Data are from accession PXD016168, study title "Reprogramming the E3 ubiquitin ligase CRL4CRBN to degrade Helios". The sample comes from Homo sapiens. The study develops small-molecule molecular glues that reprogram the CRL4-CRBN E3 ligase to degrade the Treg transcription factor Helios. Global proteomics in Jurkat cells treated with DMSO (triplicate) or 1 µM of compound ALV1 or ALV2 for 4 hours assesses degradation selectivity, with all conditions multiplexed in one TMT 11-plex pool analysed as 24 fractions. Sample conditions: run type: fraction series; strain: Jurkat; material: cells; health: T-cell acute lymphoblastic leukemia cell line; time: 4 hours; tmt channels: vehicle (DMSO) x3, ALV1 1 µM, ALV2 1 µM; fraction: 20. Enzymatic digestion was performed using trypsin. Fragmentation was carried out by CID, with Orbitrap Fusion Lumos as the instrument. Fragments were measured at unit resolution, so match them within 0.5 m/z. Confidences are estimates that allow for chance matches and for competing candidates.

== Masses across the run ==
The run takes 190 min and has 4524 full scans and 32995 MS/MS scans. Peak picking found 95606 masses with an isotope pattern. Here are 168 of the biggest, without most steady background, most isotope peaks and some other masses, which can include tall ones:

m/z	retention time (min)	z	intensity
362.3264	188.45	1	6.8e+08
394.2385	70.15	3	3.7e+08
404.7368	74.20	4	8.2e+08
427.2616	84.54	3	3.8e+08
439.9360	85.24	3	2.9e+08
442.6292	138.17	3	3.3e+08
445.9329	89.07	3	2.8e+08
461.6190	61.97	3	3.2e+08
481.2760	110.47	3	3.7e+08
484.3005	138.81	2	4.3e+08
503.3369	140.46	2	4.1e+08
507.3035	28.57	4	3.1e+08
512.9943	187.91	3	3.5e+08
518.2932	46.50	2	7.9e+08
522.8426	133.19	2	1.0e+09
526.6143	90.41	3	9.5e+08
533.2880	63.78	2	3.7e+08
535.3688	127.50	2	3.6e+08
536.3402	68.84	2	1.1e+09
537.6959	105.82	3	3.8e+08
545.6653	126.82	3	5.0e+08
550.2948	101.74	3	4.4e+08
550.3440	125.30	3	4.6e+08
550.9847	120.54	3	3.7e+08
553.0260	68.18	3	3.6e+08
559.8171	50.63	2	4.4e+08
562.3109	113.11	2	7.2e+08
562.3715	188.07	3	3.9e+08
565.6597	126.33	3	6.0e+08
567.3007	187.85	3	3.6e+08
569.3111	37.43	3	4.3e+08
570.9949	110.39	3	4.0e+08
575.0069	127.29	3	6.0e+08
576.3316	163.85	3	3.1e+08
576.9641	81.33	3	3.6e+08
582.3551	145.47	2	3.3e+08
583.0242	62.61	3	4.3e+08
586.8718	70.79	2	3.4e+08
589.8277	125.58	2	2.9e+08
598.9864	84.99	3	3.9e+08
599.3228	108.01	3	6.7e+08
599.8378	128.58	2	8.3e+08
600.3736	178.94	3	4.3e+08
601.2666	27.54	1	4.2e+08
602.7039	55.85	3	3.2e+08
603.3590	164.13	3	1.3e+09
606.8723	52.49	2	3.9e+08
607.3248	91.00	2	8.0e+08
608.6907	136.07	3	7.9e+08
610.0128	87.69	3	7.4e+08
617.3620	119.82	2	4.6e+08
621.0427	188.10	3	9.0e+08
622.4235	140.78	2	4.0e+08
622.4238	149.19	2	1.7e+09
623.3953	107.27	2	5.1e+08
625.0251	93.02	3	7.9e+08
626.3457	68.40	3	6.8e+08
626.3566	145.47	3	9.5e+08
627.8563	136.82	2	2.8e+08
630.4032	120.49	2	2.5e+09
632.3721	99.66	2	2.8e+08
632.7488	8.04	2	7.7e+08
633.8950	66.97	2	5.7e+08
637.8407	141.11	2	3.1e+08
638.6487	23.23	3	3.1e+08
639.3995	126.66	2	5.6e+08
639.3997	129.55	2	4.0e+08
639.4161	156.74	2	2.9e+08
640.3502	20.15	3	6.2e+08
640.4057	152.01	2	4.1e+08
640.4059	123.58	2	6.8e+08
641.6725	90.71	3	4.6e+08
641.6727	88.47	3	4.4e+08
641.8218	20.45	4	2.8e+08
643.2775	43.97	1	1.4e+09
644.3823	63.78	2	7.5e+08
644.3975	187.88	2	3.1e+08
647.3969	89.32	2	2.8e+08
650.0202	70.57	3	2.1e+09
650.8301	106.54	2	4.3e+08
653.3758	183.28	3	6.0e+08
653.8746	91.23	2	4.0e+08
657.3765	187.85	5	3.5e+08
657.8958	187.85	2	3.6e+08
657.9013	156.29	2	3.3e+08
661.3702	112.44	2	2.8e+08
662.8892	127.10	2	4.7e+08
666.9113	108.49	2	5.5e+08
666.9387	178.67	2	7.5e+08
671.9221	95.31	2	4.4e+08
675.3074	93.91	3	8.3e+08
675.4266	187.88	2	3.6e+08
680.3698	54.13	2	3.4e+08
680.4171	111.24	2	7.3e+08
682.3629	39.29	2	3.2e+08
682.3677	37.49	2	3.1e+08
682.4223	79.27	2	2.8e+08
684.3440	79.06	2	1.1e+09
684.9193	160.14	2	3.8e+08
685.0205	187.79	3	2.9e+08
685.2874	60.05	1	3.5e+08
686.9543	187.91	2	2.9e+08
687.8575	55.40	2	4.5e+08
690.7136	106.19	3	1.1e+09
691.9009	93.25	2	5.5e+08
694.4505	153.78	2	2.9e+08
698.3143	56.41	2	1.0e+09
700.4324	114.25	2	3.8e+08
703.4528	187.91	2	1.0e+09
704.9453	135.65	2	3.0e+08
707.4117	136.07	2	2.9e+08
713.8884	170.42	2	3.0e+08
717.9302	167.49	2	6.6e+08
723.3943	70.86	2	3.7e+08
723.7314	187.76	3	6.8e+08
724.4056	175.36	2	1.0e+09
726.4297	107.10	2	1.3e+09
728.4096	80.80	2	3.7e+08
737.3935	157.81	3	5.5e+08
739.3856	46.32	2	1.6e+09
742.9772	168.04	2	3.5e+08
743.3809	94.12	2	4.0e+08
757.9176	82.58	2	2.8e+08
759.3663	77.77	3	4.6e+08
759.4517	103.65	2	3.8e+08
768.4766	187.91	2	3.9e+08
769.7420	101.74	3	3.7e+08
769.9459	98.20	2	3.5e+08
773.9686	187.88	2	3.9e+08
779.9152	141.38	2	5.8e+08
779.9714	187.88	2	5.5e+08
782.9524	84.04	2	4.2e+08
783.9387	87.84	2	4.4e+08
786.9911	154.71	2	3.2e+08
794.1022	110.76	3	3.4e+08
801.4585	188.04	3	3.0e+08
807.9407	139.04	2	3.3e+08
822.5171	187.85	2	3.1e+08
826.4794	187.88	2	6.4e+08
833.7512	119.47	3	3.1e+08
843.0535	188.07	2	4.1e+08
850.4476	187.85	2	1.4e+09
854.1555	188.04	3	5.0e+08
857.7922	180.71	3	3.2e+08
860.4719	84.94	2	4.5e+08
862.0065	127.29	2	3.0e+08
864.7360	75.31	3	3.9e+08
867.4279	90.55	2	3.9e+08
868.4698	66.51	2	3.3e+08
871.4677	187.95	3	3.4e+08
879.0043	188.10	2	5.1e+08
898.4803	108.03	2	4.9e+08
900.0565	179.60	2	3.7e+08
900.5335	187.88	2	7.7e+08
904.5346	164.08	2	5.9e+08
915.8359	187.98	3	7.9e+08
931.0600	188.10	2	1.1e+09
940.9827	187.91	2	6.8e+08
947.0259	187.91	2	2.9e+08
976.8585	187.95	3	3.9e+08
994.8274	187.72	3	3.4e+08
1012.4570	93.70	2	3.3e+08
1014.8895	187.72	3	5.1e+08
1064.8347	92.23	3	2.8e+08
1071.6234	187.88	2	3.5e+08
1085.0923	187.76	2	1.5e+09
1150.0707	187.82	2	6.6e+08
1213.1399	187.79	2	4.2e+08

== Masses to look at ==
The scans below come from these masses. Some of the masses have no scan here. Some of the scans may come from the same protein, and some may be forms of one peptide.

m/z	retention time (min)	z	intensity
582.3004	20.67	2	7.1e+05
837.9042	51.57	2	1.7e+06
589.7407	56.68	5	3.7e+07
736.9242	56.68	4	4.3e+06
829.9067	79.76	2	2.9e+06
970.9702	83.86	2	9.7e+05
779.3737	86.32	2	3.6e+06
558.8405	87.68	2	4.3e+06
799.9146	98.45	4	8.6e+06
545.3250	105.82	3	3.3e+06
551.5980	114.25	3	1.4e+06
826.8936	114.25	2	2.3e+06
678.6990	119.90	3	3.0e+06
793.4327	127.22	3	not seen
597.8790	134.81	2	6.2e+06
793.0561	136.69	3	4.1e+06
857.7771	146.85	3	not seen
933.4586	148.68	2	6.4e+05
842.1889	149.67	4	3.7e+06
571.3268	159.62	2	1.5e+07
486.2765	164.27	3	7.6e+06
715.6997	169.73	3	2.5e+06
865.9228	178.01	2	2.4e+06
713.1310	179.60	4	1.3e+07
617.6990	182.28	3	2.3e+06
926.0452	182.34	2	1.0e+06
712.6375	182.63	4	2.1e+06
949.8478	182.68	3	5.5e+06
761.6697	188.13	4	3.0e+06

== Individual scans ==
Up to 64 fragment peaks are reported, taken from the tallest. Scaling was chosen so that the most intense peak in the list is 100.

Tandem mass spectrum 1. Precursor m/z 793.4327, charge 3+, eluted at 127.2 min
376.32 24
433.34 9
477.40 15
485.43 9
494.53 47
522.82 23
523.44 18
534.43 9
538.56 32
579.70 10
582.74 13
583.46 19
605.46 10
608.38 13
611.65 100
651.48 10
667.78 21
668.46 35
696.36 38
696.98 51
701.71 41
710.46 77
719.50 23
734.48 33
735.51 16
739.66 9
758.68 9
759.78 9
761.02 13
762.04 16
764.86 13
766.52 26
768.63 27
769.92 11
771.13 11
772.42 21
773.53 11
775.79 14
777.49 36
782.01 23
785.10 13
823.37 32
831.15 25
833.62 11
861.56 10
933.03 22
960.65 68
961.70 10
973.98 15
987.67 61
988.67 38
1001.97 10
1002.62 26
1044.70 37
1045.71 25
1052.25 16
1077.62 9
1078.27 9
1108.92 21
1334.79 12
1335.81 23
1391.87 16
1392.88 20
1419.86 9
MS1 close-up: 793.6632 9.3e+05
Hits:
#1 [+229.1629]-LM[+15.9949]ATQMTAAGLGPGVEQTK[+229.1629]: 60%
#2 [+229.1629]-LMATQM[+15.9949]TAAGLGPGVEQTK[+229.1629]: 25%
From: Symplekin (SYMPK, Q92797)
Identified fragments for the leading candidate:
376.32 24 y1
433.34 9 n/a
477.40 15 y2
485.43 9 n/a
494.53 47 y7(2+)
522.82 23 y8(2+)
523.44 18 n/a
534.43 9 n/a
538.56 32 n/a
579.70 10 y9(2+)
582.74 13 b9(2+)
583.46 19 n/a
605.46 10 y3
608.38 13 n/a
611.65 100 b10(2+)
651.48 10 n/a
667.78 21 b11(2+)
668.46 35 n/a
696.36 38 b12(2+)
696.98 51 n/a
701.71 41 n/a
710.46 77 n/a
719.50 23 n/a
734.48 33 y4
735.51 16 y4+i
739.66 9 n/a
758.68 9 n/a
759.78 9 n/a
761.02 13 n/a
762.04 16 n/a
764.86 13 n/a
766.52 26 n/a
768.63 27 n/a
769.92 11 n/a
771.13 11 n/a
772.42 21 b5-H2O
773.53 11 n/a
775.79 14 n/a
777.49 36 n/a
782.01 23 n/a
785.10 13 n/a
823.37 32 b15(2+)
831.15 25 n/a
833.62 11 y5
861.56 10 n/a
933.03 22 n/a
960.65 68 n/a
961.70 10 n/a
973.98 15 n/a
987.67 61 y7
988.67 38 y7+i
1001.97 10 b18(2+)
1002.62 26 n/a
1044.70 37 y8
1045.71 25 y8+i
1052.25 16 n/a
1077.62 9 n/a
1078.27 9 n/a
1108.92 21 n/a
1334.79 12 b11
1335.81 23 n/a
1391.87 16 b12
1392.88 20 n/a
1419.86 9 n/a

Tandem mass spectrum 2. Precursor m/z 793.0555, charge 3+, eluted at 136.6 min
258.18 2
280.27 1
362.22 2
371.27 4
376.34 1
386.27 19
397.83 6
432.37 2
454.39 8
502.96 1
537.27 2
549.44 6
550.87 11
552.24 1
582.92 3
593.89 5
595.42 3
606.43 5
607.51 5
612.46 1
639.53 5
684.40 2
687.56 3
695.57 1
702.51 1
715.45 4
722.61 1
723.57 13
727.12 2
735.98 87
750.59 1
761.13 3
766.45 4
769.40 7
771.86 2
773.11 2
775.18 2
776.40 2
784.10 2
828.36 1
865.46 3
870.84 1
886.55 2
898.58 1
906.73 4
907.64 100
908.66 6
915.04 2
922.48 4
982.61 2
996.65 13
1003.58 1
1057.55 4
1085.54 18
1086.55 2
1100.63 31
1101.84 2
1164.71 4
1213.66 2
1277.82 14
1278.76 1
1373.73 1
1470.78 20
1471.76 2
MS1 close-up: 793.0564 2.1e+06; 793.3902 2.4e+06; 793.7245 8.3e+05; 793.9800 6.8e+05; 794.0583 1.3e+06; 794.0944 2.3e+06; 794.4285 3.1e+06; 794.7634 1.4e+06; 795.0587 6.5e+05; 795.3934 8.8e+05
Hits:
#1 [+229.1629]-TTYQALPC[+57.0215]LPSM[+15.9949]YGYPNR: 99%
From: Coatomer subunit alpha (COPA, P53621)
Identified fragments:
258.18 2 n/a
280.27 1 n/a
362.22 2 n/a
371.27 4 n/a
376.34 1 n/a
386.27 19 y3
397.83 6 b5(2+)
432.37 2 b2
454.39 8 b6(2+)
502.96 1 n/a
537.27 2 n/a
549.44 6 y4
550.87 11 y9(2+)
552.24 1 n/a
582.92 3 b8(2+)
593.89 5 n/a
595.42 3 b3
606.43 5 y5
607.51 5 n/a
612.46 1 n/a
639.53 5 b9(2+)
684.40 2 n/a
687.56 3 y11(2+)
695.57 1 n/a
702.51 1 n/a
715.45 4 n/a
722.61 1 n/a
723.57 13 b4
727.12 2 y12-H2O(2+)
735.98 87 y12(2+)
750.59 1 n/a
761.13 3 n/a
766.45 4 n/a
769.40 7 y6
771.86 2 n/a
773.11 2 n/a
775.18 2 n/a
776.40 2 n/a
784.10 2 n/a
828.36 1 n/a
865.46 3 n/a
870.84 1 n/a
886.55 2 n/a
898.58 1 n/a
906.73 4 n/a
907.64 100 b6
908.66 6 b6+i
915.04 2 b14(2+)
922.48 4 n/a
982.61 2 n/a
996.65 13 b15(2+)
1003.58 1 n/a
1057.55 4 n/a
1085.54 18 n/a
1086.55 2 n/a
1100.63 31 y9
1101.84 2 n/a
1164.71 4 b8
1213.66 2 y10
1277.82 14 b9
1278.76 1 b9+i
1373.73 1 y11
1470.78 20 y12
1471.76 2 y12+i

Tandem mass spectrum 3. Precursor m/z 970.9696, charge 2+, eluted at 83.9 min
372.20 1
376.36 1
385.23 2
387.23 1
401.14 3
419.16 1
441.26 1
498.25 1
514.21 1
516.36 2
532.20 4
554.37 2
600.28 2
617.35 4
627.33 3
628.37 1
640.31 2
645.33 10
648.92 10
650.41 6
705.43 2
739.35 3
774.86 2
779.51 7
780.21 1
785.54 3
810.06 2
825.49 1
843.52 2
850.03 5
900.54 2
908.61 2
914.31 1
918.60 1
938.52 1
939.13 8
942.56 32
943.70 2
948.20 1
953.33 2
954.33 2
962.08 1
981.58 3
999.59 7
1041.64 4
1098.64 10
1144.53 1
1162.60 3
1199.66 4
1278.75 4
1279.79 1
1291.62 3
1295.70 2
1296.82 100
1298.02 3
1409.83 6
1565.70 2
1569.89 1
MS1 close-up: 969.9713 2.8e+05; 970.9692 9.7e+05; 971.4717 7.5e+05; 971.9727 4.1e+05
Hits:
#1 LEEC[+57.0215]LPTGVYEC[+57.0215]NK[+229.1629]: 99%
From: Histone-lysine N-methyltransferase SETDB1 (SETDB1, Q15047)
Identified fragments:
372.20 1 n/a
376.36 1 y1
385.23 2 n/a
387.23 1 n/a
401.14 3 n/a
419.16 1 n/a
441.26 1 n/a
498.25 1 n/a
514.21 1 n/a
516.36 2 n/a
532.20 4 b4
554.37 2 n/a
600.28 2 n/a
617.35 4 a5
627.33 3 b5-H2O
628.37 1 b5-H2O+i
640.31 2 n/a
645.33 10 b5
648.92 10 y9(2+)
650.41 6 y3
705.43 2 n/a
739.35 3 n/a
774.86 2 n/a
779.51 7 y4
780.21 1 n/a
785.54 3 y11(2+)
810.06 2 n/a
825.49 1 b7-H2O
843.52 2 b7
850.03 5 y12(2+)
900.54 2 b8
908.61 2 n/a
914.31 1 n/a
918.60 1 n/a
938.52 1 n/a
939.13 8 n/a
942.56 32 y5
943.70 2 y5+i
948.20 1 n/a
953.33 2 n/a
954.33 2 n/a
962.08 1 n/a
981.58 3 b9-H2O
999.59 7 b9
1041.64 4 y6
1098.64 10 y7
1144.53 1 n/a
1162.60 3 b10
1199.66 4 y8
1278.75 4 y9-H2O
1279.79 1 n/a
1291.62 3 b11
1295.70 2 n/a
1296.82 100 y9
1298.02 3 y9+i
1409.83 6 y10
1565.70 2 b13
1569.89 1 n/a

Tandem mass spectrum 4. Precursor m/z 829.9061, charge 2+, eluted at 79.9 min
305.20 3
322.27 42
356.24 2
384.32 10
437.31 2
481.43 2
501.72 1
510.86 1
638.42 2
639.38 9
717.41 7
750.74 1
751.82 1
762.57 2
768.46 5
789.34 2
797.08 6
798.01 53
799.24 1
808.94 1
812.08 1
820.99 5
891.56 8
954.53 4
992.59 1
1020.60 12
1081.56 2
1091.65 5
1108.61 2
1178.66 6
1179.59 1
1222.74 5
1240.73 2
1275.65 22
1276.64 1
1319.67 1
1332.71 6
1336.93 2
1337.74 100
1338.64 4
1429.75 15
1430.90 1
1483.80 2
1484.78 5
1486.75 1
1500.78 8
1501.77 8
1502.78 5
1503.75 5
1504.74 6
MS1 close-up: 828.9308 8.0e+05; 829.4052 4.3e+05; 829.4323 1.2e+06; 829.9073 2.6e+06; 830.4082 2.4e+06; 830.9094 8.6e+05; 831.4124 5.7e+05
Hits:
#1 [+229.1629]-PGPPPSEEAMDFR: 99%
From: Symplekin (SYMPK, Q92797)
Identified fragments:
305.20 3 y2-NH3
322.27 42 y2
356.24 2 n/a
384.32 10 b2
437.31 2 y3
481.43 2 n/a
501.72 1 n/a
510.86 1 n/a
638.42 2 n/a
639.38 9 y5
717.41 7 n/a
750.74 1 n/a
751.82 1 n/a
762.57 2 b6
768.46 5 y6
789.34 2 n/a
797.08 6 n/a
798.01 53 n/a
799.24 1 n/a
808.94 1 n/a
812.08 1 n/a
820.99 5 p-H2O(2+)
891.56 8 b7
954.53 4 n/a
992.59 1 n/a
1020.60 12 b8
1081.56 2 y9
1091.65 5 b9
1108.61 2 n/a
1178.66 6 y10
1179.59 1 y10+i
1222.74 5 b10
1240.73 2 n/a
1275.65 22 y11
1276.64 1 y11+i
1319.67 1 b11-H2O
1332.71 6 y12
1336.93 2 n/a
1337.74 100 b11
1338.64 4 b11+i
1429.75 15 n/a
1430.90 1 n/a
1483.80 2 n/a
1484.78 5 b12
1486.75 1 n/a
1500.78 8 n/a
1501.77 8 n/a
1502.78 5 n/a
1503.75 5 n/a
1504.74 6 n/a

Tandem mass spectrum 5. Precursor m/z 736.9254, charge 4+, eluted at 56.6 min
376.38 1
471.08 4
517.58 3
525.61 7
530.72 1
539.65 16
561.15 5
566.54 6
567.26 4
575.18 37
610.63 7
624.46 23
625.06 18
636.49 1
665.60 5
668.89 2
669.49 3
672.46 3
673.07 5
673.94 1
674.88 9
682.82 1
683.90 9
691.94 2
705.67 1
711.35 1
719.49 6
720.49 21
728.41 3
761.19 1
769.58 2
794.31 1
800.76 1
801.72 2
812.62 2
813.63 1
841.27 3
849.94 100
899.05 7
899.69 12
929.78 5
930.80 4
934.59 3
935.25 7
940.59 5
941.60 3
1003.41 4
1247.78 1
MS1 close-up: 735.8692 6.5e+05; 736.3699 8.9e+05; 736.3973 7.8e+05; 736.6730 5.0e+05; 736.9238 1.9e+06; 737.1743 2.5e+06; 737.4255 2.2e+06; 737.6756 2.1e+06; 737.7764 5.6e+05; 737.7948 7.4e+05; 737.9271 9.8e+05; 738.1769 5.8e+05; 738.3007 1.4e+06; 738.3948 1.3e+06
Hits:
#1 [+229.1629]-AQHVFQHAVPQEGK[+229.1629]PITNQK[+229.1629]: 99%
From: Bleomycin hydrolase (BLMH, Q13867)
Identified fragments:
376.38 1 n/a
471.08 4 b6(2+)
517.58 3 n/a
525.61 7 n/a
530.72 1 n/a
539.65 16 b7(2+)
561.15 5 n/a
566.54 6 b3
567.26 4 n/a
575.18 37 b8(2+)
610.63 7 n/a
624.46 23 b9(2+)
625.06 18 n/a
636.49 1 n/a
665.60 5 b4
668.89 2 n/a
669.49 3 n/a
672.46 3 n/a
673.07 5 n/a
673.94 1 n/a
674.88 9 n/a
682.82 1 n/a
683.90 9 n/a
691.94 2 n/a
705.67 1 n/a
711.35 1 n/a
719.49 6 y4
720.49 21 n/a
728.41 3 n/a
761.19 1 n/a
769.58 2 n/a
794.31 1 n/a
800.76 1 n/a
801.72 2 n/a
812.62 2 b5
813.63 1 b5+i
841.27 3 n/a
849.94 100 y11(2+)
899.05 7 n/a
899.69 12 n/a
929.78 5 y6
930.80 4 n/a
934.59 3 n/a
935.25 7 n/a
940.59 5 b6
941.60 3 b6+i
1003.41 4 y14(2+)
1247.78 1 n/a

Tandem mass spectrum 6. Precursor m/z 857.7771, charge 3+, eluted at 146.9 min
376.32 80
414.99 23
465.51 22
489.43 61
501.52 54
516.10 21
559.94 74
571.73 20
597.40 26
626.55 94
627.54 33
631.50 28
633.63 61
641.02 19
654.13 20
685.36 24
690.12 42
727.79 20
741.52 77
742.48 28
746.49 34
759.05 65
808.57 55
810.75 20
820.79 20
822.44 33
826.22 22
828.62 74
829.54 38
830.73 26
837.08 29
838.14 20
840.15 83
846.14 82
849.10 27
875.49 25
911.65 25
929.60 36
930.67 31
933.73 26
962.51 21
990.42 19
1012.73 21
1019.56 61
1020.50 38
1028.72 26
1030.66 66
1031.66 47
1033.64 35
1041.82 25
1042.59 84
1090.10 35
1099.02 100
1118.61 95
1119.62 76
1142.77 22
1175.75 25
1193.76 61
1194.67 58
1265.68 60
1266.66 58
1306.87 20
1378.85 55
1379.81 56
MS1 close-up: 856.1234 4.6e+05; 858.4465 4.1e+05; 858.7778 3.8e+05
Hits:
#1 [+229.1629]-SGAWDESGVFIYTTSN[+0.9840]HIK[+229.1629]: 98%
From: Coatomer subunit alpha (COPA, P53621)
Identified fragments:
376.32 80 y1
414.99 23 y5(2+)
465.51 22 y6(2+)
489.43 61 y2
501.52 54 n/a
516.10 21 y7(2+)
559.94 74 b9(2+)
571.73 20 n/a
597.40 26 y8(2+)
626.55 94 y3
627.54 33 y3+i
631.50 28 b4
633.63 61 b10(2+)
641.02 19 n/a
654.13 20 y9(2+)
685.36 24 n/a
690.12 42 b11(2+)
727.79 20 y10(2+) or y17-H2O(3+)
741.52 77 y4
742.48 28 y4+i
746.49 34 b5
759.05 65 n/a
808.57 55 n/a
810.75 20 n/a
820.79 20 n/a
822.44 33 n/a
826.22 22 n/a
828.62 74 y5
829.54 38 y5+i
830.73 26 n/a
837.08 29 n/a
838.14 20 n/a
840.15 83 n/a
846.14 82 n/a
849.10 27 y13(2+)
875.49 25 b6
911.65 25 y6-H2O
929.60 36 y6
930.67 31 n/a
933.73 26 n/a
962.51 21 b7
990.42 19 n/a
1012.73 21 y7-H2O
1019.56 61 b8
1020.50 38 b8+i
1028.72 26 n/a
1030.66 66 y7
1031.66 47 y7+i
1033.64 35 n/a
1041.82 25 n/a
1042.59 84 n/a
1090.10 35 n/a
1099.02 100 n/a
1118.61 95 b9
1119.62 76 b9+i
1142.77 22 n/a
1175.75 25 y8-H2O
1193.76 61 y8
1194.67 58 n/a
1265.68 60 b10
1266.66 58 b10+i
1306.87 20 y9
1378.85 55 b11
1379.81 56 b11+i

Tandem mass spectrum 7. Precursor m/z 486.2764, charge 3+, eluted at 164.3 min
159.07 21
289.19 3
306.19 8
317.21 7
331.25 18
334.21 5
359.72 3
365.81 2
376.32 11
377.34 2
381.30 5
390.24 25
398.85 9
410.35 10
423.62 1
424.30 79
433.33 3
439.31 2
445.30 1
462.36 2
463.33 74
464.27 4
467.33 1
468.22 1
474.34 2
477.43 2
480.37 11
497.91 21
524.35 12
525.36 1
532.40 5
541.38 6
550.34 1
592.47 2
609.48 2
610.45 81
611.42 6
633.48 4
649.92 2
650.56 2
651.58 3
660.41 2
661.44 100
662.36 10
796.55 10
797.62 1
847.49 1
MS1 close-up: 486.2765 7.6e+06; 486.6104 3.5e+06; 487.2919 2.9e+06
Hits:
#1 [+229.1629]-FFHWFSK[+229.1629]: 99%
From: DNA dC->dU-editing enzyme APOBEC-3G (APOBEC3G, Q9HC16)
Identified fragments:
159.07 21 W immonium
289.19 3 n/a
306.19 8 n/a
317.21 7 n/a
331.25 18 b3(2+)
334.21 5 n/a
359.72 3 n/a
365.81 2 n/a
376.32 11 y1
377.34 2 n/a
381.30 5 n/a
390.24 25 n/a
398.85 9 y4(2+)
410.35 10 n/a
423.62 1 n/a
424.30 79 b4(2+)
433.33 3 n/a
439.31 2 n/a
445.30 1 n/a
462.36 2 n/a
463.33 74 y2
464.27 4 y2+i
467.33 1 n/a
468.22 1 n/a
474.34 2 n/a
477.43 2 n/a
480.37 11 p-H2O(3+)
497.91 21 b5(2+)
524.35 12 b2
525.36 1 b2+i
532.40 5 n/a
541.38 6 n/a
550.34 1 n/a
592.47 2 n/a
609.48 2 n/a
610.45 81 y3
611.42 6 y3+i
633.48 4 a3
649.92 2 n/a
650.56 2 n/a
651.58 3 n/a
660.41 2 n/a
661.44 100 b3
662.36 10 b3+i
796.55 10 y4
797.62 1 y4+i
847.49 1 b4

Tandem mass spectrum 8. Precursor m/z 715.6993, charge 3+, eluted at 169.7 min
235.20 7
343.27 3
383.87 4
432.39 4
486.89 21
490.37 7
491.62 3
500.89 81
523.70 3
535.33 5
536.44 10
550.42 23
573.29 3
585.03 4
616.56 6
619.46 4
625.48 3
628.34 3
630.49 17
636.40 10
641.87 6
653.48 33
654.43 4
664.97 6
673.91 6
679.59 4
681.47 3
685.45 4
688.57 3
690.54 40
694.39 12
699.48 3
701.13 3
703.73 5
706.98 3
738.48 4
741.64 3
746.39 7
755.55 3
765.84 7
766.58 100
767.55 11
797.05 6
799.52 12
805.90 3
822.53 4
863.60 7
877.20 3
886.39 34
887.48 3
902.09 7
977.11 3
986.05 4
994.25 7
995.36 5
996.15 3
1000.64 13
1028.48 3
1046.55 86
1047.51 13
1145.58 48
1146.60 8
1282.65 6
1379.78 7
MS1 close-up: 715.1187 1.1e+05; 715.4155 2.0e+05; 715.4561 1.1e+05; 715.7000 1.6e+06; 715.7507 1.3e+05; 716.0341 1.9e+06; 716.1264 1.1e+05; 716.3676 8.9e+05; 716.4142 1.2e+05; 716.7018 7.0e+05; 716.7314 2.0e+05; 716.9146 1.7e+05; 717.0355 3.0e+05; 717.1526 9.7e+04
Hits:
#1 [+229.1629]-LFYLPHVC[+57.0215]SYTC[+57.0215]LSR: 99%
From: Histone-lysine N-methyltransferase SETDB1 (SETDB1, Q15047)
Identified fragments:
235.20 7 n/a
343.27 3 b1
383.87 4 n/a
432.39 4 n/a
486.89 21 n/a
490.37 7 b2
491.62 3 n/a
500.89 81 b6(2+)
523.70 3 y8(2+)
535.33 5 y4
536.44 10 n/a
550.42 23 b7(2+)
573.29 3 y9(2+)
585.03 4 n/a
616.56 6 n/a
619.46 4 n/a
625.48 3 a3
628.34 3 n/a
630.49 17 b8(2+)
636.40 10 y5
641.87 6 y10(2+)
653.48 33 b3
654.43 4 b3+i
664.97 6 b9-H2O(2+)
673.91 6 b9(2+)
679.59 4 n/a
681.47 3 n/a
685.45 4 n/a
688.57 3 n/a
690.54 40 y11(2+)
694.39 12 n/a
699.48 3 n/a
701.13 3 n/a
703.73 5 n/a
706.98 3 n/a
738.48 4 n/a
741.64 3 n/a
746.39 7 n/a
755.55 3 b10(2+)
765.84 7 n/a
766.58 100 b4
767.55 11 b4+i
797.05 6 n/a
799.52 12 y6
805.90 3 b11(2+)
822.53 4 n/a
863.60 7 b5
877.20 3 n/a
886.39 34 y7
887.48 3 y7+i
902.09 7 y14(2+)
977.11 3 n/a
986.05 4 b14(2+)
994.25 7 n/a
995.36 5 n/a
996.15 3 n/a
1000.64 13 b6
1028.48 3 y8-H2O
1046.55 86 y8
1047.51 13 y8+i
1145.58 48 y9
1146.60 8 y9+i
1282.65 6 y10
1379.78 7 y11

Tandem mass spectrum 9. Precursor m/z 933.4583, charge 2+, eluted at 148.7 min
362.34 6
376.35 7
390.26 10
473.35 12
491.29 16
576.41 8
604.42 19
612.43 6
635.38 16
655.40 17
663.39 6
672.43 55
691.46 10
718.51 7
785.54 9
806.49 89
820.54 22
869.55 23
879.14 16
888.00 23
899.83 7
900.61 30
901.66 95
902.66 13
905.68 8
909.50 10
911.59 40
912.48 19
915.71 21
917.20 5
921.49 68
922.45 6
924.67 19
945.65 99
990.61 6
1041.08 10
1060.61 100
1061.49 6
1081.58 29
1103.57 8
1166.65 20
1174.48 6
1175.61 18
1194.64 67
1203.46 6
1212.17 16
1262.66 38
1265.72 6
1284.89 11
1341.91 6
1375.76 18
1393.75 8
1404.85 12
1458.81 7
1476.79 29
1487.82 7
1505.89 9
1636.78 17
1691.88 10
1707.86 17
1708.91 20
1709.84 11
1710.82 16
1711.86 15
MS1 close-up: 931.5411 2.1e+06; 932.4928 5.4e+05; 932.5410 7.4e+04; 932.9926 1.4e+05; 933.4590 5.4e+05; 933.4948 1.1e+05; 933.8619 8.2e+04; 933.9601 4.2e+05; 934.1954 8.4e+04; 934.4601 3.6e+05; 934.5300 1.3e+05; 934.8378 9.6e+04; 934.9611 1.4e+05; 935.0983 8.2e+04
Hits:
#1 [+229.1629]-C[+57.0215]TLSDDC[+57.0215]IPLTWR: 99%
From: CD320 antigen (CD320, Q9NPF0)
Identified fragments:
362.34 6 a1
376.35 7 n/a
390.26 10 b1
473.35 12 b2-H2O
491.29 16 b2
576.41 8 a3
604.42 19 b3
612.43 6 n/a
635.38 16 n/a
655.40 17 y5-NH3
663.39 6 a4
672.43 55 y5
691.46 10 b4
718.51 7 n/a
785.54 9 y6
806.49 89 b5
820.54 22 n/a
869.55 23 n/a
879.14 16 n/a
888.00 23 n/a
899.83 7 n/a
900.61 30 n/a
901.66 95 n/a
902.66 13 n/a
905.68 8 n/a
909.50 10 n/a
911.59 40 n/a
912.48 19 n/a
915.71 21 n/a
917.20 5 n/a
921.49 68 b6
922.45 6 b6+i
924.67 19 p-H2O(2+)
945.65 99 y7
990.61 6 n/a
1041.08 10 n/a
1060.61 100 y8
1061.49 6 y8+i
1081.58 29 b7
1103.57 8 n/a
1166.65 20 a8
1174.48 6 n/a
1175.61 18 y9
1194.64 67 b8
1203.46 6 n/a
1212.17 16 n/a
1262.66 38 y10
1265.72 6 n/a
1284.89 11 n/a
1341.91 6 n/a
1375.76 18 y11
1393.75 8 n/a
1404.85 12 b10
1458.81 7 y12-H2O
1476.79 29 y12
1487.82 7 b11-H2O
1505.89 9 b11
1636.78 17 n/a
1691.88 10 b12
1707.86 17 n/a
1708.91 20 n/a
1709.84 11 n/a
1710.82 16 n/a
1711.86 15 n/a

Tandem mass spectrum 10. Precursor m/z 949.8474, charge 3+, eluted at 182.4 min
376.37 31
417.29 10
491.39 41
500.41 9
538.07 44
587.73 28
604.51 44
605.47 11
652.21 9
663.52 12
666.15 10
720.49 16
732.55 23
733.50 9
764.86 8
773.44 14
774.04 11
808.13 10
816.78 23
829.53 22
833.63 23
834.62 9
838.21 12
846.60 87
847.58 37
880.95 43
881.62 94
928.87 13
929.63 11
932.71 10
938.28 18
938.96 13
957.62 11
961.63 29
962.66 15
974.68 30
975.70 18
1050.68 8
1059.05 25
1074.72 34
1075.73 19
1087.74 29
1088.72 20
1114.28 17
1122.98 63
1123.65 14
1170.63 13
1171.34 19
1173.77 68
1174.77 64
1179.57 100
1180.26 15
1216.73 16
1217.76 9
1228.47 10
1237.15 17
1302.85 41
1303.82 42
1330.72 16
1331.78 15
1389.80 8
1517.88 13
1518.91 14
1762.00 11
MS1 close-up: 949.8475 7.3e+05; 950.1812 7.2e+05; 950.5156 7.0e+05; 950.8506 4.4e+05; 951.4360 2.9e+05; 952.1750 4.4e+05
Hits:
#1 [+229.1629]-AAQYGLQLVESQNELQNQLDK[+229.1629]: 99%
From: Protein Spindly (SPDL1, Q96EA4)
Identified fragments:
376.37 31 y1
417.29 10 b6(2+)
491.39 41 y2
500.41 9 b3
538.07 44 b8(2+)
587.73 28 n/a
604.51 44 y3
605.47 11 y3+i
652.21 9 b10(2+)
663.52 12 b4
666.15 10 y9(2+)
720.49 16 b5
732.55 23 y4
733.50 9 y4+i
764.86 8 n/a
773.44 14 y11(2+)
774.04 11 n/a
808.13 10 n/a
816.78 23 b13(2+)
829.53 22 n/a
833.63 23 b6
834.62 9 b6+i
838.21 12 y12(2+)
846.60 87 y5
847.58 37 y5+i
880.95 43 b14(2+)
881.62 94 n/a
928.87 13 n/a
929.63 11 n/a
932.71 10 n/a
938.28 18 n/a
938.96 13 n/a
957.62 11 y6-NH3
961.63 29 b7
962.66 15 b7+i
974.68 30 y6
975.70 18 y6+i
1050.68 8 n/a
1059.05 25 n/a
1074.72 34 b8
1075.73 19 b8+i
1087.74 29 y7
1088.72 20 y7+i
1114.28 17 n/a
1122.98 63 b18(2+)
1123.65 14 n/a
1170.63 13 n/a
1171.34 19 n/a
1173.77 68 b9
1174.77 64 n/a
1179.57 100 b19(2+)
1180.26 15 n/a
1216.73 16 y8
1217.76 9 y8+i
1228.47 10 n/a
1237.15 17 n/a
1302.85 41 b10
1303.82 42 b10+i
1330.72 16 y9
1331.78 15 y9+i
1389.80 8 b11
1517.88 13 b12
1518.91 14 b12+i
1762.00 11 n/a

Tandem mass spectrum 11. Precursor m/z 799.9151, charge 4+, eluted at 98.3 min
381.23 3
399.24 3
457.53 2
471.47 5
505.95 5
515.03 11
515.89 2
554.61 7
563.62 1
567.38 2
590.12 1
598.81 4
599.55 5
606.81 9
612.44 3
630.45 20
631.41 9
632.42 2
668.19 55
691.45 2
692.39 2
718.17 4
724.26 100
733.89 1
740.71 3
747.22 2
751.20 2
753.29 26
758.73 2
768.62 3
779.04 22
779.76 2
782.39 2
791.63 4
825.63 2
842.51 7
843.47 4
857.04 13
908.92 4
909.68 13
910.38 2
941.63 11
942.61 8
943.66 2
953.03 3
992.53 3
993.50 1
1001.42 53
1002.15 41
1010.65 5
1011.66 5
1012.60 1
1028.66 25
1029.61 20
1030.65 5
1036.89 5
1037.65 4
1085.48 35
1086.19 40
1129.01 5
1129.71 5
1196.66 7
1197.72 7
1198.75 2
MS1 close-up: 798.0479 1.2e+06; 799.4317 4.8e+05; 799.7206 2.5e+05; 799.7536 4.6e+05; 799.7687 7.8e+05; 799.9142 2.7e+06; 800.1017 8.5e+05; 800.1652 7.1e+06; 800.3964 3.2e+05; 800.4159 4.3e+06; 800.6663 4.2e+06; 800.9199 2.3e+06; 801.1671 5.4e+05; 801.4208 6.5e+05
Hits:
#1 [+229.1629]-VDSVPDVSPAPSPAGIPHGSQTIGNHFQR: 90%
From: AT-rich interactive domain-containing protein 2 (ARID2, Q68CP9)
Identified fragments:
381.23 3 n/a
399.24 3 n/a
457.53 2 n/a
471.47 5 n/a
505.95 5 n/a
515.03 11 b8(2+)
515.89 2 n/a
554.61 7 n/a
563.62 1 n/a
567.38 2 n/a
590.12 1 n/a
598.81 4 n/a
599.55 5 n/a
606.81 9 n/a
612.44 3 b4-H2O
630.45 20 b4
631.41 9 b4+i
632.42 2 n/a
668.19 55 n/a
691.45 2 n/a
692.39 2 n/a
718.17 4 n/a
724.26 100 n/a
733.89 1 n/a
740.71 3 n/a
747.22 2 n/a
751.20 2 n/a
753.29 26 n/a
758.73 2 n/a
768.62 3 n/a
779.04 22 n/a
779.76 2 n/a
782.39 2 n/a
791.63 4 n/a
825.63 2 n/a
842.51 7 b6
843.47 4 b6+i
857.04 13 n/a
908.92 4 n/a
909.68 13 n/a
910.38 2 n/a
941.63 11 b7
942.61 8 b7+i
943.66 2 n/a
953.03 3 n/a
992.53 3 n/a
993.50 1 n/a
1001.42 53 y19(2+)
1002.15 41 n/a
1010.65 5 b8-H2O
1011.66 5 n/a
1012.60 1 n/a
1028.66 25 b8
1029.61 20 b8+i
1030.65 5 n/a
1036.89 5 y20(2+)
1037.65 4 n/a
1085.48 35 y21(2+)
1086.19 40 n/a
1129.01 5 n/a
1129.71 5 n/a
1196.66 7 b10
1197.72 7 n/a
1198.75 2 n/a

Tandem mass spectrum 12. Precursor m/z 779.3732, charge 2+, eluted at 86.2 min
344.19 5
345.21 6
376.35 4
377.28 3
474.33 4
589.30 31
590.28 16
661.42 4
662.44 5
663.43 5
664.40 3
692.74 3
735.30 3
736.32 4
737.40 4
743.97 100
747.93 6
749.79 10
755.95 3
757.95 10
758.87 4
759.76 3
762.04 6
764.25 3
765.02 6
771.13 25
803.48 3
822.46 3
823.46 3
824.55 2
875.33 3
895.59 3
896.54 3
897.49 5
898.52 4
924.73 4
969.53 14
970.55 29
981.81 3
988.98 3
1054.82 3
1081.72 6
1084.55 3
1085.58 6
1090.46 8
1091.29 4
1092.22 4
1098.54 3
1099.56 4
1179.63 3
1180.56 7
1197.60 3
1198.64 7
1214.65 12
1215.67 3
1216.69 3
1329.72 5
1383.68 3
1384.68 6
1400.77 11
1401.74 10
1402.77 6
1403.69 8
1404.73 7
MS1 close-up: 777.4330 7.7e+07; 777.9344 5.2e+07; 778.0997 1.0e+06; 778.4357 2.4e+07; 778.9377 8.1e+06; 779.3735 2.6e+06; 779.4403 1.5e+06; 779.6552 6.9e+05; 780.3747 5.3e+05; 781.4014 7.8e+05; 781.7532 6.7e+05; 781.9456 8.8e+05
Hits:
#1 [+229.1629]-DEDFSTSSVWR: 99%
From: Histone-lysine N-methyltransferase SETDB1 (SETDB1, Q15047)
Identified fragments:
344.19 5 y2-NH3
345.21 6 b1
376.35 4 n/a
377.28 3 n/a
474.33 4 b2
589.30 31 b3
590.28 16 n/a
661.42 4 n/a
662.44 5 n/a
663.43 5 n/a
664.40 3 n/a
692.74 3 n/a
735.30 3 y6
736.32 4 b4
737.40 4 n/a
743.97 100 n/a
747.93 6 n/a
749.79 10 n/a
755.95 3 n/a
757.95 10 n/a
758.87 4 n/a
759.76 3 n/a
762.04 6 n/a
764.25 3 n/a
765.02 6 n/a
771.13 25 n/a
803.48 3 n/a
822.46 3 y7
823.46 3 b5
824.55 2 n/a
875.33 3 n/a
895.59 3 n/a
896.54 3 n/a
897.49 5 n/a
898.52 4 n/a
924.73 4 n/a
969.53 14 y8
970.55 29 n/a
981.81 3 n/a
988.98 3 n/a
1054.82 3 n/a
1081.72 6 n/a
1084.55 3 y9
1085.58 6 n/a
1090.46 8 n/a
1091.29 4 n/a
1092.22 4 n/a
1098.54 3 b8
1099.56 4 n/a
1179.63 3 b9-H2O
1180.56 7 n/a
1197.60 3 b9
1198.64 7 n/a
1214.65 12 n/a
1215.67 3 n/a
1216.69 3 n/a
1329.72 5 n/a
1383.68 3 b10
1384.68 6 n/a
1400.77 11 n/a
1401.74 10 n/a
1402.77 6 n/a
1403.69 8 n/a
1404.73 7 n/a

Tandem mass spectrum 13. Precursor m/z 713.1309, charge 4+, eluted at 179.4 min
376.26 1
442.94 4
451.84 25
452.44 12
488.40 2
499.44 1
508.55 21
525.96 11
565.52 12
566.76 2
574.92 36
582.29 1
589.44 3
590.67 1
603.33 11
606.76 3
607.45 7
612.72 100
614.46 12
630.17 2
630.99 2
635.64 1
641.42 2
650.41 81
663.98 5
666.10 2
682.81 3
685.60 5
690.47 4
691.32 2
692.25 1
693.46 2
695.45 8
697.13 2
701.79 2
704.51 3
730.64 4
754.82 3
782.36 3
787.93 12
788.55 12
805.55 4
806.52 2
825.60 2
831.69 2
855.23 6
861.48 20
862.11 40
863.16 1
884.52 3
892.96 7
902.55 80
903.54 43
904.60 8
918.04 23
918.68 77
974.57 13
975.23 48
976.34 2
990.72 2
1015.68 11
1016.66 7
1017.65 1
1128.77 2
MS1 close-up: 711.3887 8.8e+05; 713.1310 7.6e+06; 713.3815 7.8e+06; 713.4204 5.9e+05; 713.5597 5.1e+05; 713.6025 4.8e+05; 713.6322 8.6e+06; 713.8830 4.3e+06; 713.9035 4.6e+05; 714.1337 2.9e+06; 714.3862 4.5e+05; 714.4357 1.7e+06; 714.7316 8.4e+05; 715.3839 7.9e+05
Hits:
#1 [+229.1629]-HSLHVSLQQAEDFILPDTTEALR: 99%
From: Rab GTPase-binding effector protein 1 (RABEP1, Q15276)
Identified fragments:
376.26 1 n/a
442.94 4 n/a
451.84 25 y8(2+)
452.44 12 n/a
488.40 2 y4
499.44 1 n/a
508.55 21 y9(2+)
525.96 11 b12(3+)
565.52 12 n/a
566.76 2 n/a
574.92 36 b13(3+)
582.29 1 n/a
589.44 3 y5
590.67 1 n/a
603.33 11 n/a
606.76 3 n/a
607.45 7 n/a
612.72 100 b14(3+)
614.46 12 n/a
630.17 2 n/a
630.99 2 n/a
635.64 1 n/a
641.42 2 n/a
650.41 81 b15(3+)
663.98 5 n/a
666.10 2 n/a
682.81 3 n/a
685.60 5 n/a
690.47 4 y6
691.32 2 n/a
692.25 1 n/a
693.46 2 n/a
695.45 8 n/a
697.13 2 n/a
701.79 2 n/a
704.51 3 b4
730.64 4 b11(2+)
754.82 3 n/a
782.36 3 n/a
787.93 12 b12(2+)
788.55 12 n/a
805.55 4 y7
806.52 2 y7+i
825.60 2 n/a
831.69 2 n/a
855.23 6 n/a
861.48 20 b13(2+)
862.11 40 n/a
863.16 1 n/a
884.52 3 y8-H2O
892.96 7 n/a
902.55 80 y8
903.54 43 y8+i
904.60 8 n/a
918.04 23 b14(2+)
918.68 77 n/a
974.57 13 b15(2+)
975.23 48 n/a
976.34 2 n/a
990.72 2 n/a
1015.68 11 y9
1016.66 7 y9+i
1017.65 1 n/a
1128.77 2 y10

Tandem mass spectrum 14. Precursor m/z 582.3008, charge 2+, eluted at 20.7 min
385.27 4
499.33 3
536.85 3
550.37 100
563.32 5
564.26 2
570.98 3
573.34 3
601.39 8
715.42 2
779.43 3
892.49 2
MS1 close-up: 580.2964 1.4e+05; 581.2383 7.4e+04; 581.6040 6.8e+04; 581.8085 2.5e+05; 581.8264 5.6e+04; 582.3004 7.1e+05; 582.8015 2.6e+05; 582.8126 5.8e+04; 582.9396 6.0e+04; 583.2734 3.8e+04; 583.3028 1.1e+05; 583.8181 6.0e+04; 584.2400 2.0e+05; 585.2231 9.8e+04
Hits:
#1 [+229.1629]-M[+15.9949]ADSEIPR: 90%
From: Symplekin (SYMPK, Q92797)
Identified fragments:
385.27 4 y3
499.33 3 n/a
536.85 3 n/a
550.37 100 n/a
563.32 5 b3
564.26 2 b3+i
570.98 3 n/a
573.34 3 p-H2O(2+)
601.39 8 y5
715.42 2 n/a
779.43 3 b5
892.49 2 b6

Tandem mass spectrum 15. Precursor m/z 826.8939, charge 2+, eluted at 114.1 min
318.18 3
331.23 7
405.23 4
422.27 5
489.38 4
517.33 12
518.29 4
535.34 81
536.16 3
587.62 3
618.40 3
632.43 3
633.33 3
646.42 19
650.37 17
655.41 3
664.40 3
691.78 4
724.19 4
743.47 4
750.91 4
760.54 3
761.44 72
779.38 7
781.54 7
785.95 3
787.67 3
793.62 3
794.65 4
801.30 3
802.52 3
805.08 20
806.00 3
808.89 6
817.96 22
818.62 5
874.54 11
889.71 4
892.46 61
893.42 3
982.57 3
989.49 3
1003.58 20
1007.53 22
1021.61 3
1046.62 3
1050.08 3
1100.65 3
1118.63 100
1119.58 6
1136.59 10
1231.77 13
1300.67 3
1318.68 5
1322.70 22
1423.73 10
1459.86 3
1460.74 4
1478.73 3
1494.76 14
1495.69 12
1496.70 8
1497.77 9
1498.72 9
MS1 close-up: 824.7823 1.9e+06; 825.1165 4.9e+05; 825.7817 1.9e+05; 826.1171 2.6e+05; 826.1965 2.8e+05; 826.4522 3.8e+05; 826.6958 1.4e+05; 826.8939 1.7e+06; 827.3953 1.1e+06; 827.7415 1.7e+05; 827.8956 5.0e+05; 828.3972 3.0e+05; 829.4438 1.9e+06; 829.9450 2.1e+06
Hits:
#1 [+229.1629]-TWEDIEDISC[+57.0215]R: 99%
From: Histone-lysine N-methyltransferase SETDB1 (SETDB1, Q15047)
Identified fragments:
318.18 3 y2-NH3
331.23 7 b1
405.23 4 y3-NH3
422.27 5 y3
489.38 4 a2
517.33 12 b2
518.29 4 n/a
535.34 81 y4
536.16 3 y4+i
587.62 3 n/a
618.40 3 a3
632.43 3 y5-H2O
633.33 3 y5-NH3
646.42 19 b3
650.37 17 y5
655.41 3 n/a
664.40 3 n/a
691.78 4 n/a
724.19 4 n/a
743.47 4 b4-H2O
750.91 4 n/a
760.54 3 n/a
761.44 72 b4
779.38 7 y6
781.54 7 n/a
785.95 3 n/a
787.67 3 n/a
793.62 3 n/a
794.65 4 n/a
801.30 3 n/a
802.52 3 n/a
805.08 20 n/a
806.00 3 n/a
808.89 6 n/a
817.96 22 p-H2O(2+)
818.62 5 n/a
874.54 11 b5
889.71 4 n/a
892.46 61 y7
893.42 3 y7+i
982.57 3 n/a
989.49 3 y8-H2O
1003.58 20 b6
1007.53 22 y8
1021.61 3 n/a
1046.62 3 n/a
1050.08 3 n/a
1100.65 3 b7-H2O
1118.63 100 b7
1119.58 6 n/a
1136.59 10 y9
1231.77 13 b8
1300.67 3 b9-H2O
1318.68 5 b9
1322.70 22 y10
1423.73 10 n/a
1459.86 3 n/a
1460.74 4 b10-H2O
1478.73 3 b10
1494.76 14 n/a
1495.69 12 n/a
1496.70 8 n/a
1497.77 9 n/a
1498.72 9 n/a

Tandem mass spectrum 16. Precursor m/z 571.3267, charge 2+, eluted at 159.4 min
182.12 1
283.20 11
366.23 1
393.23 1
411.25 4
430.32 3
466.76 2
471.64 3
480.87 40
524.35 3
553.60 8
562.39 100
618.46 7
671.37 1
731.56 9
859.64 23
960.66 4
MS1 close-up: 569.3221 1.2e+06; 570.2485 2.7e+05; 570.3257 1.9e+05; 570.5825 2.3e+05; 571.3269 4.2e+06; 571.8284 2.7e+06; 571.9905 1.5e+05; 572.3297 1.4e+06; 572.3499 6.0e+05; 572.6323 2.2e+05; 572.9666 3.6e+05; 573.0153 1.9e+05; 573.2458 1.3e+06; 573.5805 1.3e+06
Hits:
#1 [+229.1629]-QLFLQTY: 99%
From: Coatomer subunit alpha (COPA, P53621)
Identified fragments:
182.12 1 y1
283.20 11 y2
366.23 1 n/a
393.23 1 y3-H2O
411.25 4 y3
430.32 3 n/a
466.76 2 n/a
471.64 3 n/a
480.87 40 n/a
524.35 3 y4
553.60 8 n/a
562.39 100 p-H2O(2+)
618.46 7 b3
671.37 1 y5
731.56 9 b4
859.64 23 b5
960.66 4 b6

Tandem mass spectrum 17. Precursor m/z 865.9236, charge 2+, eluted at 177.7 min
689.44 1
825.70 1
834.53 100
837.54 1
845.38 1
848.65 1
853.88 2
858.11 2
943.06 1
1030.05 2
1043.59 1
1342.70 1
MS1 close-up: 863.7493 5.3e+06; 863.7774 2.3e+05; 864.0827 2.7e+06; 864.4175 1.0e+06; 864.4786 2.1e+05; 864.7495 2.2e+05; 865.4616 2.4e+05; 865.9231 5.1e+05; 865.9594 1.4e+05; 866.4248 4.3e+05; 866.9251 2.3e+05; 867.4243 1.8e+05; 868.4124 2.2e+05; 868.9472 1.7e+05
Hits:
#1 [+229.1629]-C[+57.0215]WIFSC[+57.0215]LNVM[+15.9949]R: 60%
#2 anything else: 40%
From: Bleomycin hydrolase (BLMH, Q13867), if the peptide is right
Identified fragments: none made

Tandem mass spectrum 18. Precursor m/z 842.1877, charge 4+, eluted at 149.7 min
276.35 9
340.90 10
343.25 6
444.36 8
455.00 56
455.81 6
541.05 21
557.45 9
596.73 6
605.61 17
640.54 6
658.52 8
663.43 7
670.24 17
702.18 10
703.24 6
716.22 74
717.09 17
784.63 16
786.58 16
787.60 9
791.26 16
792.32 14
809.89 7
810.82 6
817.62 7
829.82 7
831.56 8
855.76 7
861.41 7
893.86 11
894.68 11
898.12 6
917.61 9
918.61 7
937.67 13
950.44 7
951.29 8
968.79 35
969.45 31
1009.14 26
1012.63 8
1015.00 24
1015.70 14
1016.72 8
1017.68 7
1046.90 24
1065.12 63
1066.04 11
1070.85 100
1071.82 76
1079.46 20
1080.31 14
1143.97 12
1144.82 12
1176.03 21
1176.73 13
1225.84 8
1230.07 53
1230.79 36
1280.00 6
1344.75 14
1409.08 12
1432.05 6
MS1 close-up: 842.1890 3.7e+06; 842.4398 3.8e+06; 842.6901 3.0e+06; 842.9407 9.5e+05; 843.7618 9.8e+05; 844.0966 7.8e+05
Hits:
#1 [+229.1629]-LTLTQMVGK[+229.1629]PEELEEEGDVEEGYRR: 99%
From: DNA repair endonuclease XPF (ERCC4, Q92889)
Identified fragments:
276.35 9 y4(2+)
340.90 10 y5(2+)
343.25 6 b1
444.36 8 b2
455.00 56 y7(2+)
455.81 6 n/a
541.05 21 y9(2+)
557.45 9 b3
596.73 6 n/a
605.61 17 y10(2+)
640.54 6 n/a
658.52 8 b4
663.43 7 y5-NH3
670.24 17 n/a
702.18 10 n/a
703.24 6 n/a
716.22 74 b9(2+)
717.09 17 n/a
784.63 16 n/a
786.58 16 b5
787.60 9 b5+i
791.26 16 y13(2+) or y6-H2O
792.32 14 n/a
809.89 7 n/a
810.82 6 n/a
817.62 7 n/a
829.82 7 n/a
831.56 8 n/a
855.76 7 y14(2+)
861.41 7 n/a
893.86 11 b12(2+)
894.68 11 n/a
898.12 6 n/a
917.61 9 b6
918.61 7 b6+i
937.67 13 n/a
950.44 7 b13(2+)
951.29 8 n/a
968.79 35 y16(2+)
969.45 31 n/a
1009.14 26 n/a
1012.63 8 n/a
1015.00 24 b14(2+)
1015.70 14 n/a
1016.72 8 n/a
1017.68 7 n/a
1046.90 24 n/a
1065.12 63 n/a
1066.04 11 n/a
1070.85 100 n/a
1071.82 76 n/a
1079.46 20 b15(2+)
1080.31 14 n/a
1143.97 12 b16(2+)
1144.82 12 n/a
1176.03 21 y18(2+)
1176.73 13 n/a
1225.84 8 n/a
1230.07 53 b18(2+)
1230.79 36 n/a
1280.00 6 n/a
1344.75 14 n/a
1409.08 12 n/a
1432.05 6 n/a

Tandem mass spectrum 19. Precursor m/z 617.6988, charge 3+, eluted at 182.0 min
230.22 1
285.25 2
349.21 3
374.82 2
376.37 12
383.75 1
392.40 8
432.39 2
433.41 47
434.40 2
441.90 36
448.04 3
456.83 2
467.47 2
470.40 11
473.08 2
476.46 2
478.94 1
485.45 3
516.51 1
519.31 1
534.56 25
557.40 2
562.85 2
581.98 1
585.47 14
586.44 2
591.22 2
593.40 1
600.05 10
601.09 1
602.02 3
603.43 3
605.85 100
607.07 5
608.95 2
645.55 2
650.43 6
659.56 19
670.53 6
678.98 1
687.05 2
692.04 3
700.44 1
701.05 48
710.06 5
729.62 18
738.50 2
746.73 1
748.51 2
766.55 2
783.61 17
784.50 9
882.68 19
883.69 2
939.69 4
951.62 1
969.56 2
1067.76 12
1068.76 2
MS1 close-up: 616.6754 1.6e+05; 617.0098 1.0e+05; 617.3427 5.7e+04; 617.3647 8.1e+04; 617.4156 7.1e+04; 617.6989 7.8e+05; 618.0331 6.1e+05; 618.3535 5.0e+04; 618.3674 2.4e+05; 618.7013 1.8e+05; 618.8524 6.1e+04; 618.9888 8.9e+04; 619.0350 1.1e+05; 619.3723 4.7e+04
Hits:
#1 [+229.1629]-PMVLLVGQYSTGK[+229.1629]: 99%
From: EH domain-containing protein 1 (EHD1, Q9H4M9) (or a close relative)
Identified fragments:
230.22 1 n/a
285.25 2 n/a
349.21 3 n/a
374.82 2 n/a
376.37 12 y1
383.75 1 n/a
392.40 8 b5(2+)
432.39 2 n/a
433.41 47 y2
434.40 2 y2+i
441.90 36 b6(2+)
448.04 3 y6-H2O(2+)
456.83 2 n/a
467.47 2 n/a
470.40 11 b7(2+)
473.08 2 n/a
476.46 2 y7-H2O(2+)
478.94 1 n/a
485.45 3 y7(2+)
516.51 1 n/a
519.31 1 n/a
534.56 25 b8(2+) or y3
557.40 2 b3
562.85 2 n/a
581.98 1 n/a
585.47 14 n/a
586.44 2 n/a
591.22 2 n/a
593.40 1 n/a
600.05 10 n/a
601.09 1 n/a
602.02 3 n/a
603.43 3 y4-H2O
605.85 100 n/a
607.07 5 n/a
608.95 2 n/a
645.55 2 n/a
650.43 6 b10-H2O(2+)
659.56 19 b10(2+)
670.53 6 b4
678.98 1 n/a
687.05 2 n/a
692.04 3 n/a
700.44 1 n/a
701.05 48 b11-H2O(2+)
710.06 5 b11(2+)
729.62 18 b12-H2O(2+)
738.50 2 b12(2+)
746.73 1 n/a
748.51 2 n/a
766.55 2 y5-H2O
783.61 17 b5
784.50 9 y5
882.68 19 b6
883.69 2 b6+i
939.69 4 b7
951.62 1 n/a
969.56 2 y7
1067.76 12 b8
1068.76 2 n/a

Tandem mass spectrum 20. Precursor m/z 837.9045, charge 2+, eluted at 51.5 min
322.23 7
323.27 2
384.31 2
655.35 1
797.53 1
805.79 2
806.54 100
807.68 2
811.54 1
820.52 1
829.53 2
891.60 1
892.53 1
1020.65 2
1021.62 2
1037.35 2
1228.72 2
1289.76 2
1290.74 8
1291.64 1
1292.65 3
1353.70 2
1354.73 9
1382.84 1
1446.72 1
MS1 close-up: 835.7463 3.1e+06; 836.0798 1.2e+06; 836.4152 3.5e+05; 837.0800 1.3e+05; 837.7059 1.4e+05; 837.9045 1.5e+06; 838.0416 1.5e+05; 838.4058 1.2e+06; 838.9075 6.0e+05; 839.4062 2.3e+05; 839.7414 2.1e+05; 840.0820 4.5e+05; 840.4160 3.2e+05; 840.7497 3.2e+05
Against scan 4, this peptide measures about 16.00 Da heavier. Shared peaks include that scan's b2, b7, b8 and y2. Moved by the same mass: that scan's b11 to 1353.70, y5 to 655.35.
Hits:
#1 [+229.1629]-PGPPPSEEAM[+15.9949]DFR: 80%
#2 anything else: 20%
From: Symplekin (SYMPK, Q92797), if the peptide is right
Identified fragments:
322.23 7 y2
323.27 2 n/a
384.31 2 b2
655.35 1 y5
797.53 1 n/a
805.79 2 n/a
806.54 100 n/a
807.68 2 n/a
811.54 1 n/a
820.52 1 n/a
829.53 2 n/a
891.60 1 b7
892.53 1 n/a
1020.65 2 b8
1021.62 2 n/a
1037.35 2 n/a
1228.72 2 n/a
1289.76 2 n/a
1290.74 8 n/a
1291.64 1 n/a
1292.65 3 n/a
1353.70 2 b11
1354.73 9 n/a
1382.84 1 n/a
1446.72 1 n/a

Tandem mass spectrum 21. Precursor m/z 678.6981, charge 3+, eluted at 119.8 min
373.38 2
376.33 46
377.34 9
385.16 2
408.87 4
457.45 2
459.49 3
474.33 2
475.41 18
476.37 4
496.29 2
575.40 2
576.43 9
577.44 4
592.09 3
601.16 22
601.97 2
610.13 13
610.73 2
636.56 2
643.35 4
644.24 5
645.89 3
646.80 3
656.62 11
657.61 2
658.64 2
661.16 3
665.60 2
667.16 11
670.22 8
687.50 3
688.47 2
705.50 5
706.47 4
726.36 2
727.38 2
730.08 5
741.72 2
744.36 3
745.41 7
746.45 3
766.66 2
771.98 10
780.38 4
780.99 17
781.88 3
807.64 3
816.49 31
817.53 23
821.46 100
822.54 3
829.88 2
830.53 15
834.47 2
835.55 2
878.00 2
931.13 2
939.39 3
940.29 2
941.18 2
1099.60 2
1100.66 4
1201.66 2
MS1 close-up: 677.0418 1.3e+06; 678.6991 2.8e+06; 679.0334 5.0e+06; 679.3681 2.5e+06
Hits:
#1 [+229.1629]-DTEVAAPWTEETVK[+229.1629]: 99%
From: Symplekin (SYMPK, Q92797)
Identified fragments:
373.38 2 n/a
376.33 46 y1
377.34 9 y1+i
385.16 2 n/a
408.87 4 n/a
457.45 2 n/a
459.49 3 n/a
474.33 2 n/a
475.41 18 y2
476.37 4 y2+i
496.29 2 n/a
575.40 2 b3
576.43 9 y3
577.44 4 y3+i
592.09 3 n/a
601.16 22 b9(2+) or y8-H2O(2+)
601.97 2 n/a
610.13 13 y8(2+)
610.73 2 n/a
636.56 2 n/a
643.35 4 n/a
644.24 5 n/a
645.89 3 n/a
646.80 3 n/a
656.62 11 b10-H2O(2+)
657.61 2 n/a
658.64 2 n/a
661.16 3 n/a
665.60 2 n/a
667.16 11 n/a
670.22 8 n/a
687.50 3 y4-H2O
688.47 2 n/a
705.50 5 y4
706.47 4 n/a
726.36 2 n/a
727.38 2 n/a
730.08 5 b11(2+)
741.72 2 n/a
744.36 3 n/a
745.41 7 b5
746.45 3 b5+i
766.66 2 n/a
771.98 10 n/a
780.38 4 b12(2+)
780.99 17 n/a
781.88 3 n/a
807.64 3 n/a
816.49 31 b6
817.53 23 n/a
821.46 100 n/a
822.54 3 n/a
829.88 2 n/a
830.53 15 n/a
834.47 2 y5
835.55 2 n/a
878.00 2 n/a
931.13 2 n/a
939.39 3 n/a
940.29 2 n/a
941.18 2 n/a
1099.60 2 b8
1100.66 4 n/a
1201.66 2 n/a

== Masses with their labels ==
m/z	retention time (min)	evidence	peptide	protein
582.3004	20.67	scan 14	[+229.1629]-M[+15.9949]ADSEIPR	SYMPK
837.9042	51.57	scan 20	[+229.1629]-PGPPPSEEAM[+15.9949]DFR (uncertain)	SYMPK, if the peptide is right
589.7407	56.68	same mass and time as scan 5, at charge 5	[+229.1629]-AQHVFQHAVPQEGK[+229.1629]PITNQK[+229.1629]	BLMH
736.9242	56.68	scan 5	[+229.1629]-AQHVFQHAVPQEGK[+229.1629]PITNQK[+229.1629]	BLMH
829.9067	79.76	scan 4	[+229.1629]-PGPPPSEEAMDFR	SYMPK
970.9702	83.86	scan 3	LEEC[+57.0215]LPTGVYEC[+57.0215]NK[+229.1629]	SETDB1
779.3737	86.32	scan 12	[+229.1629]-DEDFSTSSVWR	SETDB1
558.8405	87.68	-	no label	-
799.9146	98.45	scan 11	[+229.1629]-VDSVPDVSPAPSPAGIPHGSQTIGNHFQR	ARID2
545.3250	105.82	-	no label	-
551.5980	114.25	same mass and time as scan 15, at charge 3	[+229.1629]-TWEDIEDISC[+57.0215]R	SETDB1
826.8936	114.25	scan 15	[+229.1629]-TWEDIEDISC[+57.0215]R	SETDB1
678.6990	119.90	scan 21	[+229.1629]-DTEVAAPWTEETVK[+229.1629]	SYMPK
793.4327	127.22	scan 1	[+229.1629]-LM[+15.9949]ATQMTAAGLGPGVEQTK[+229.1629] (site uncertain)	SYMPK
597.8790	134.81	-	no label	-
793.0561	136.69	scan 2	[+229.1629]-TTYQALPC[+57.0215]LPSM[+15.9949]YGYPNR	COPA
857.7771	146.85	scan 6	[+229.1629]-SGAWDESGVFIYTTSN[+0.9840]HIK[+229.1629]	COPA
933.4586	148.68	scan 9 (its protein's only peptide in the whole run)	[+229.1629]-C[+57.0215]TLSDDC[+57.0215]IPLTWR	CD320 (rests on one peptide)
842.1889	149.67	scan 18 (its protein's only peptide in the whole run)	[+229.1629]-LTLTQMVGK[+229.1629]PEELEEEGDVEEGYRR	ERCC4 (rests on one peptide)
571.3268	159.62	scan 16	[+229.1629]-QLFLQTY	COPA
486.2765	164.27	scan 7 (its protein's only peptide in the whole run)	[+229.1629]-FFHWFSK[+229.1629]	APOBEC3G (rests on one peptide)
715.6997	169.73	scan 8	[+229.1629]-LFYLPHVC[+57.0215]SYTC[+57.0215]LSR	SETDB1
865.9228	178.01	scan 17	[+229.1629]-C[+57.0215]WIFSC[+57.0215]LNVM[+15.9949]R (uncertain)	BLMH, if the peptide is right
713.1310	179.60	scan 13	[+229.1629]-HSLHVSLQQAEDFILPDTTEALR	RABEP1
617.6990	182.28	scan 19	[+229.1629]-PMVLLVGQYSTGK[+229.1629]	EHD1 (or a close relative)
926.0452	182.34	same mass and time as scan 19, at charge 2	[+229.1629]-PMVLLVGQYSTGK[+229.1629]	EHD1 (or a close relative)
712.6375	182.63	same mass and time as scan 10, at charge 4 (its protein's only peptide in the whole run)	[+229.1629]-AAQYGLQLVESQNELQNQLDK[+229.1629]	SPDL1 (rests on one peptide)
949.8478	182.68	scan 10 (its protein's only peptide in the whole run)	[+229.1629]-AAQYGLQLVESQNELQNQLDK[+229.1629]	SPDL1 (rests on one peptide)
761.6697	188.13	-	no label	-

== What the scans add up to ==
- Scans 1, 4, 14 and 21: 4 peptides of Symplekin (SYMPK, Q92797). These scans cover residues 198-205, 452-470, 775-788 and 1180-1192 of its 1274 residues. Scan 20 may belong here too.
- Scans 2, 6 and 16: 3 peptides of Coatomer subunit alpha (COPA, P53621). These scans cover residues 532-550, 957-963 and 968-985 of its 1224 residues.
- Scans 3, 8, 12 and 15: 4 peptides of Histone-lysine N-methyltransferase SETDB1 (SETDB1, Q15047). These scans cover residues 320-330, 571-585, 770-783 and 913-923 of its 1291 residues.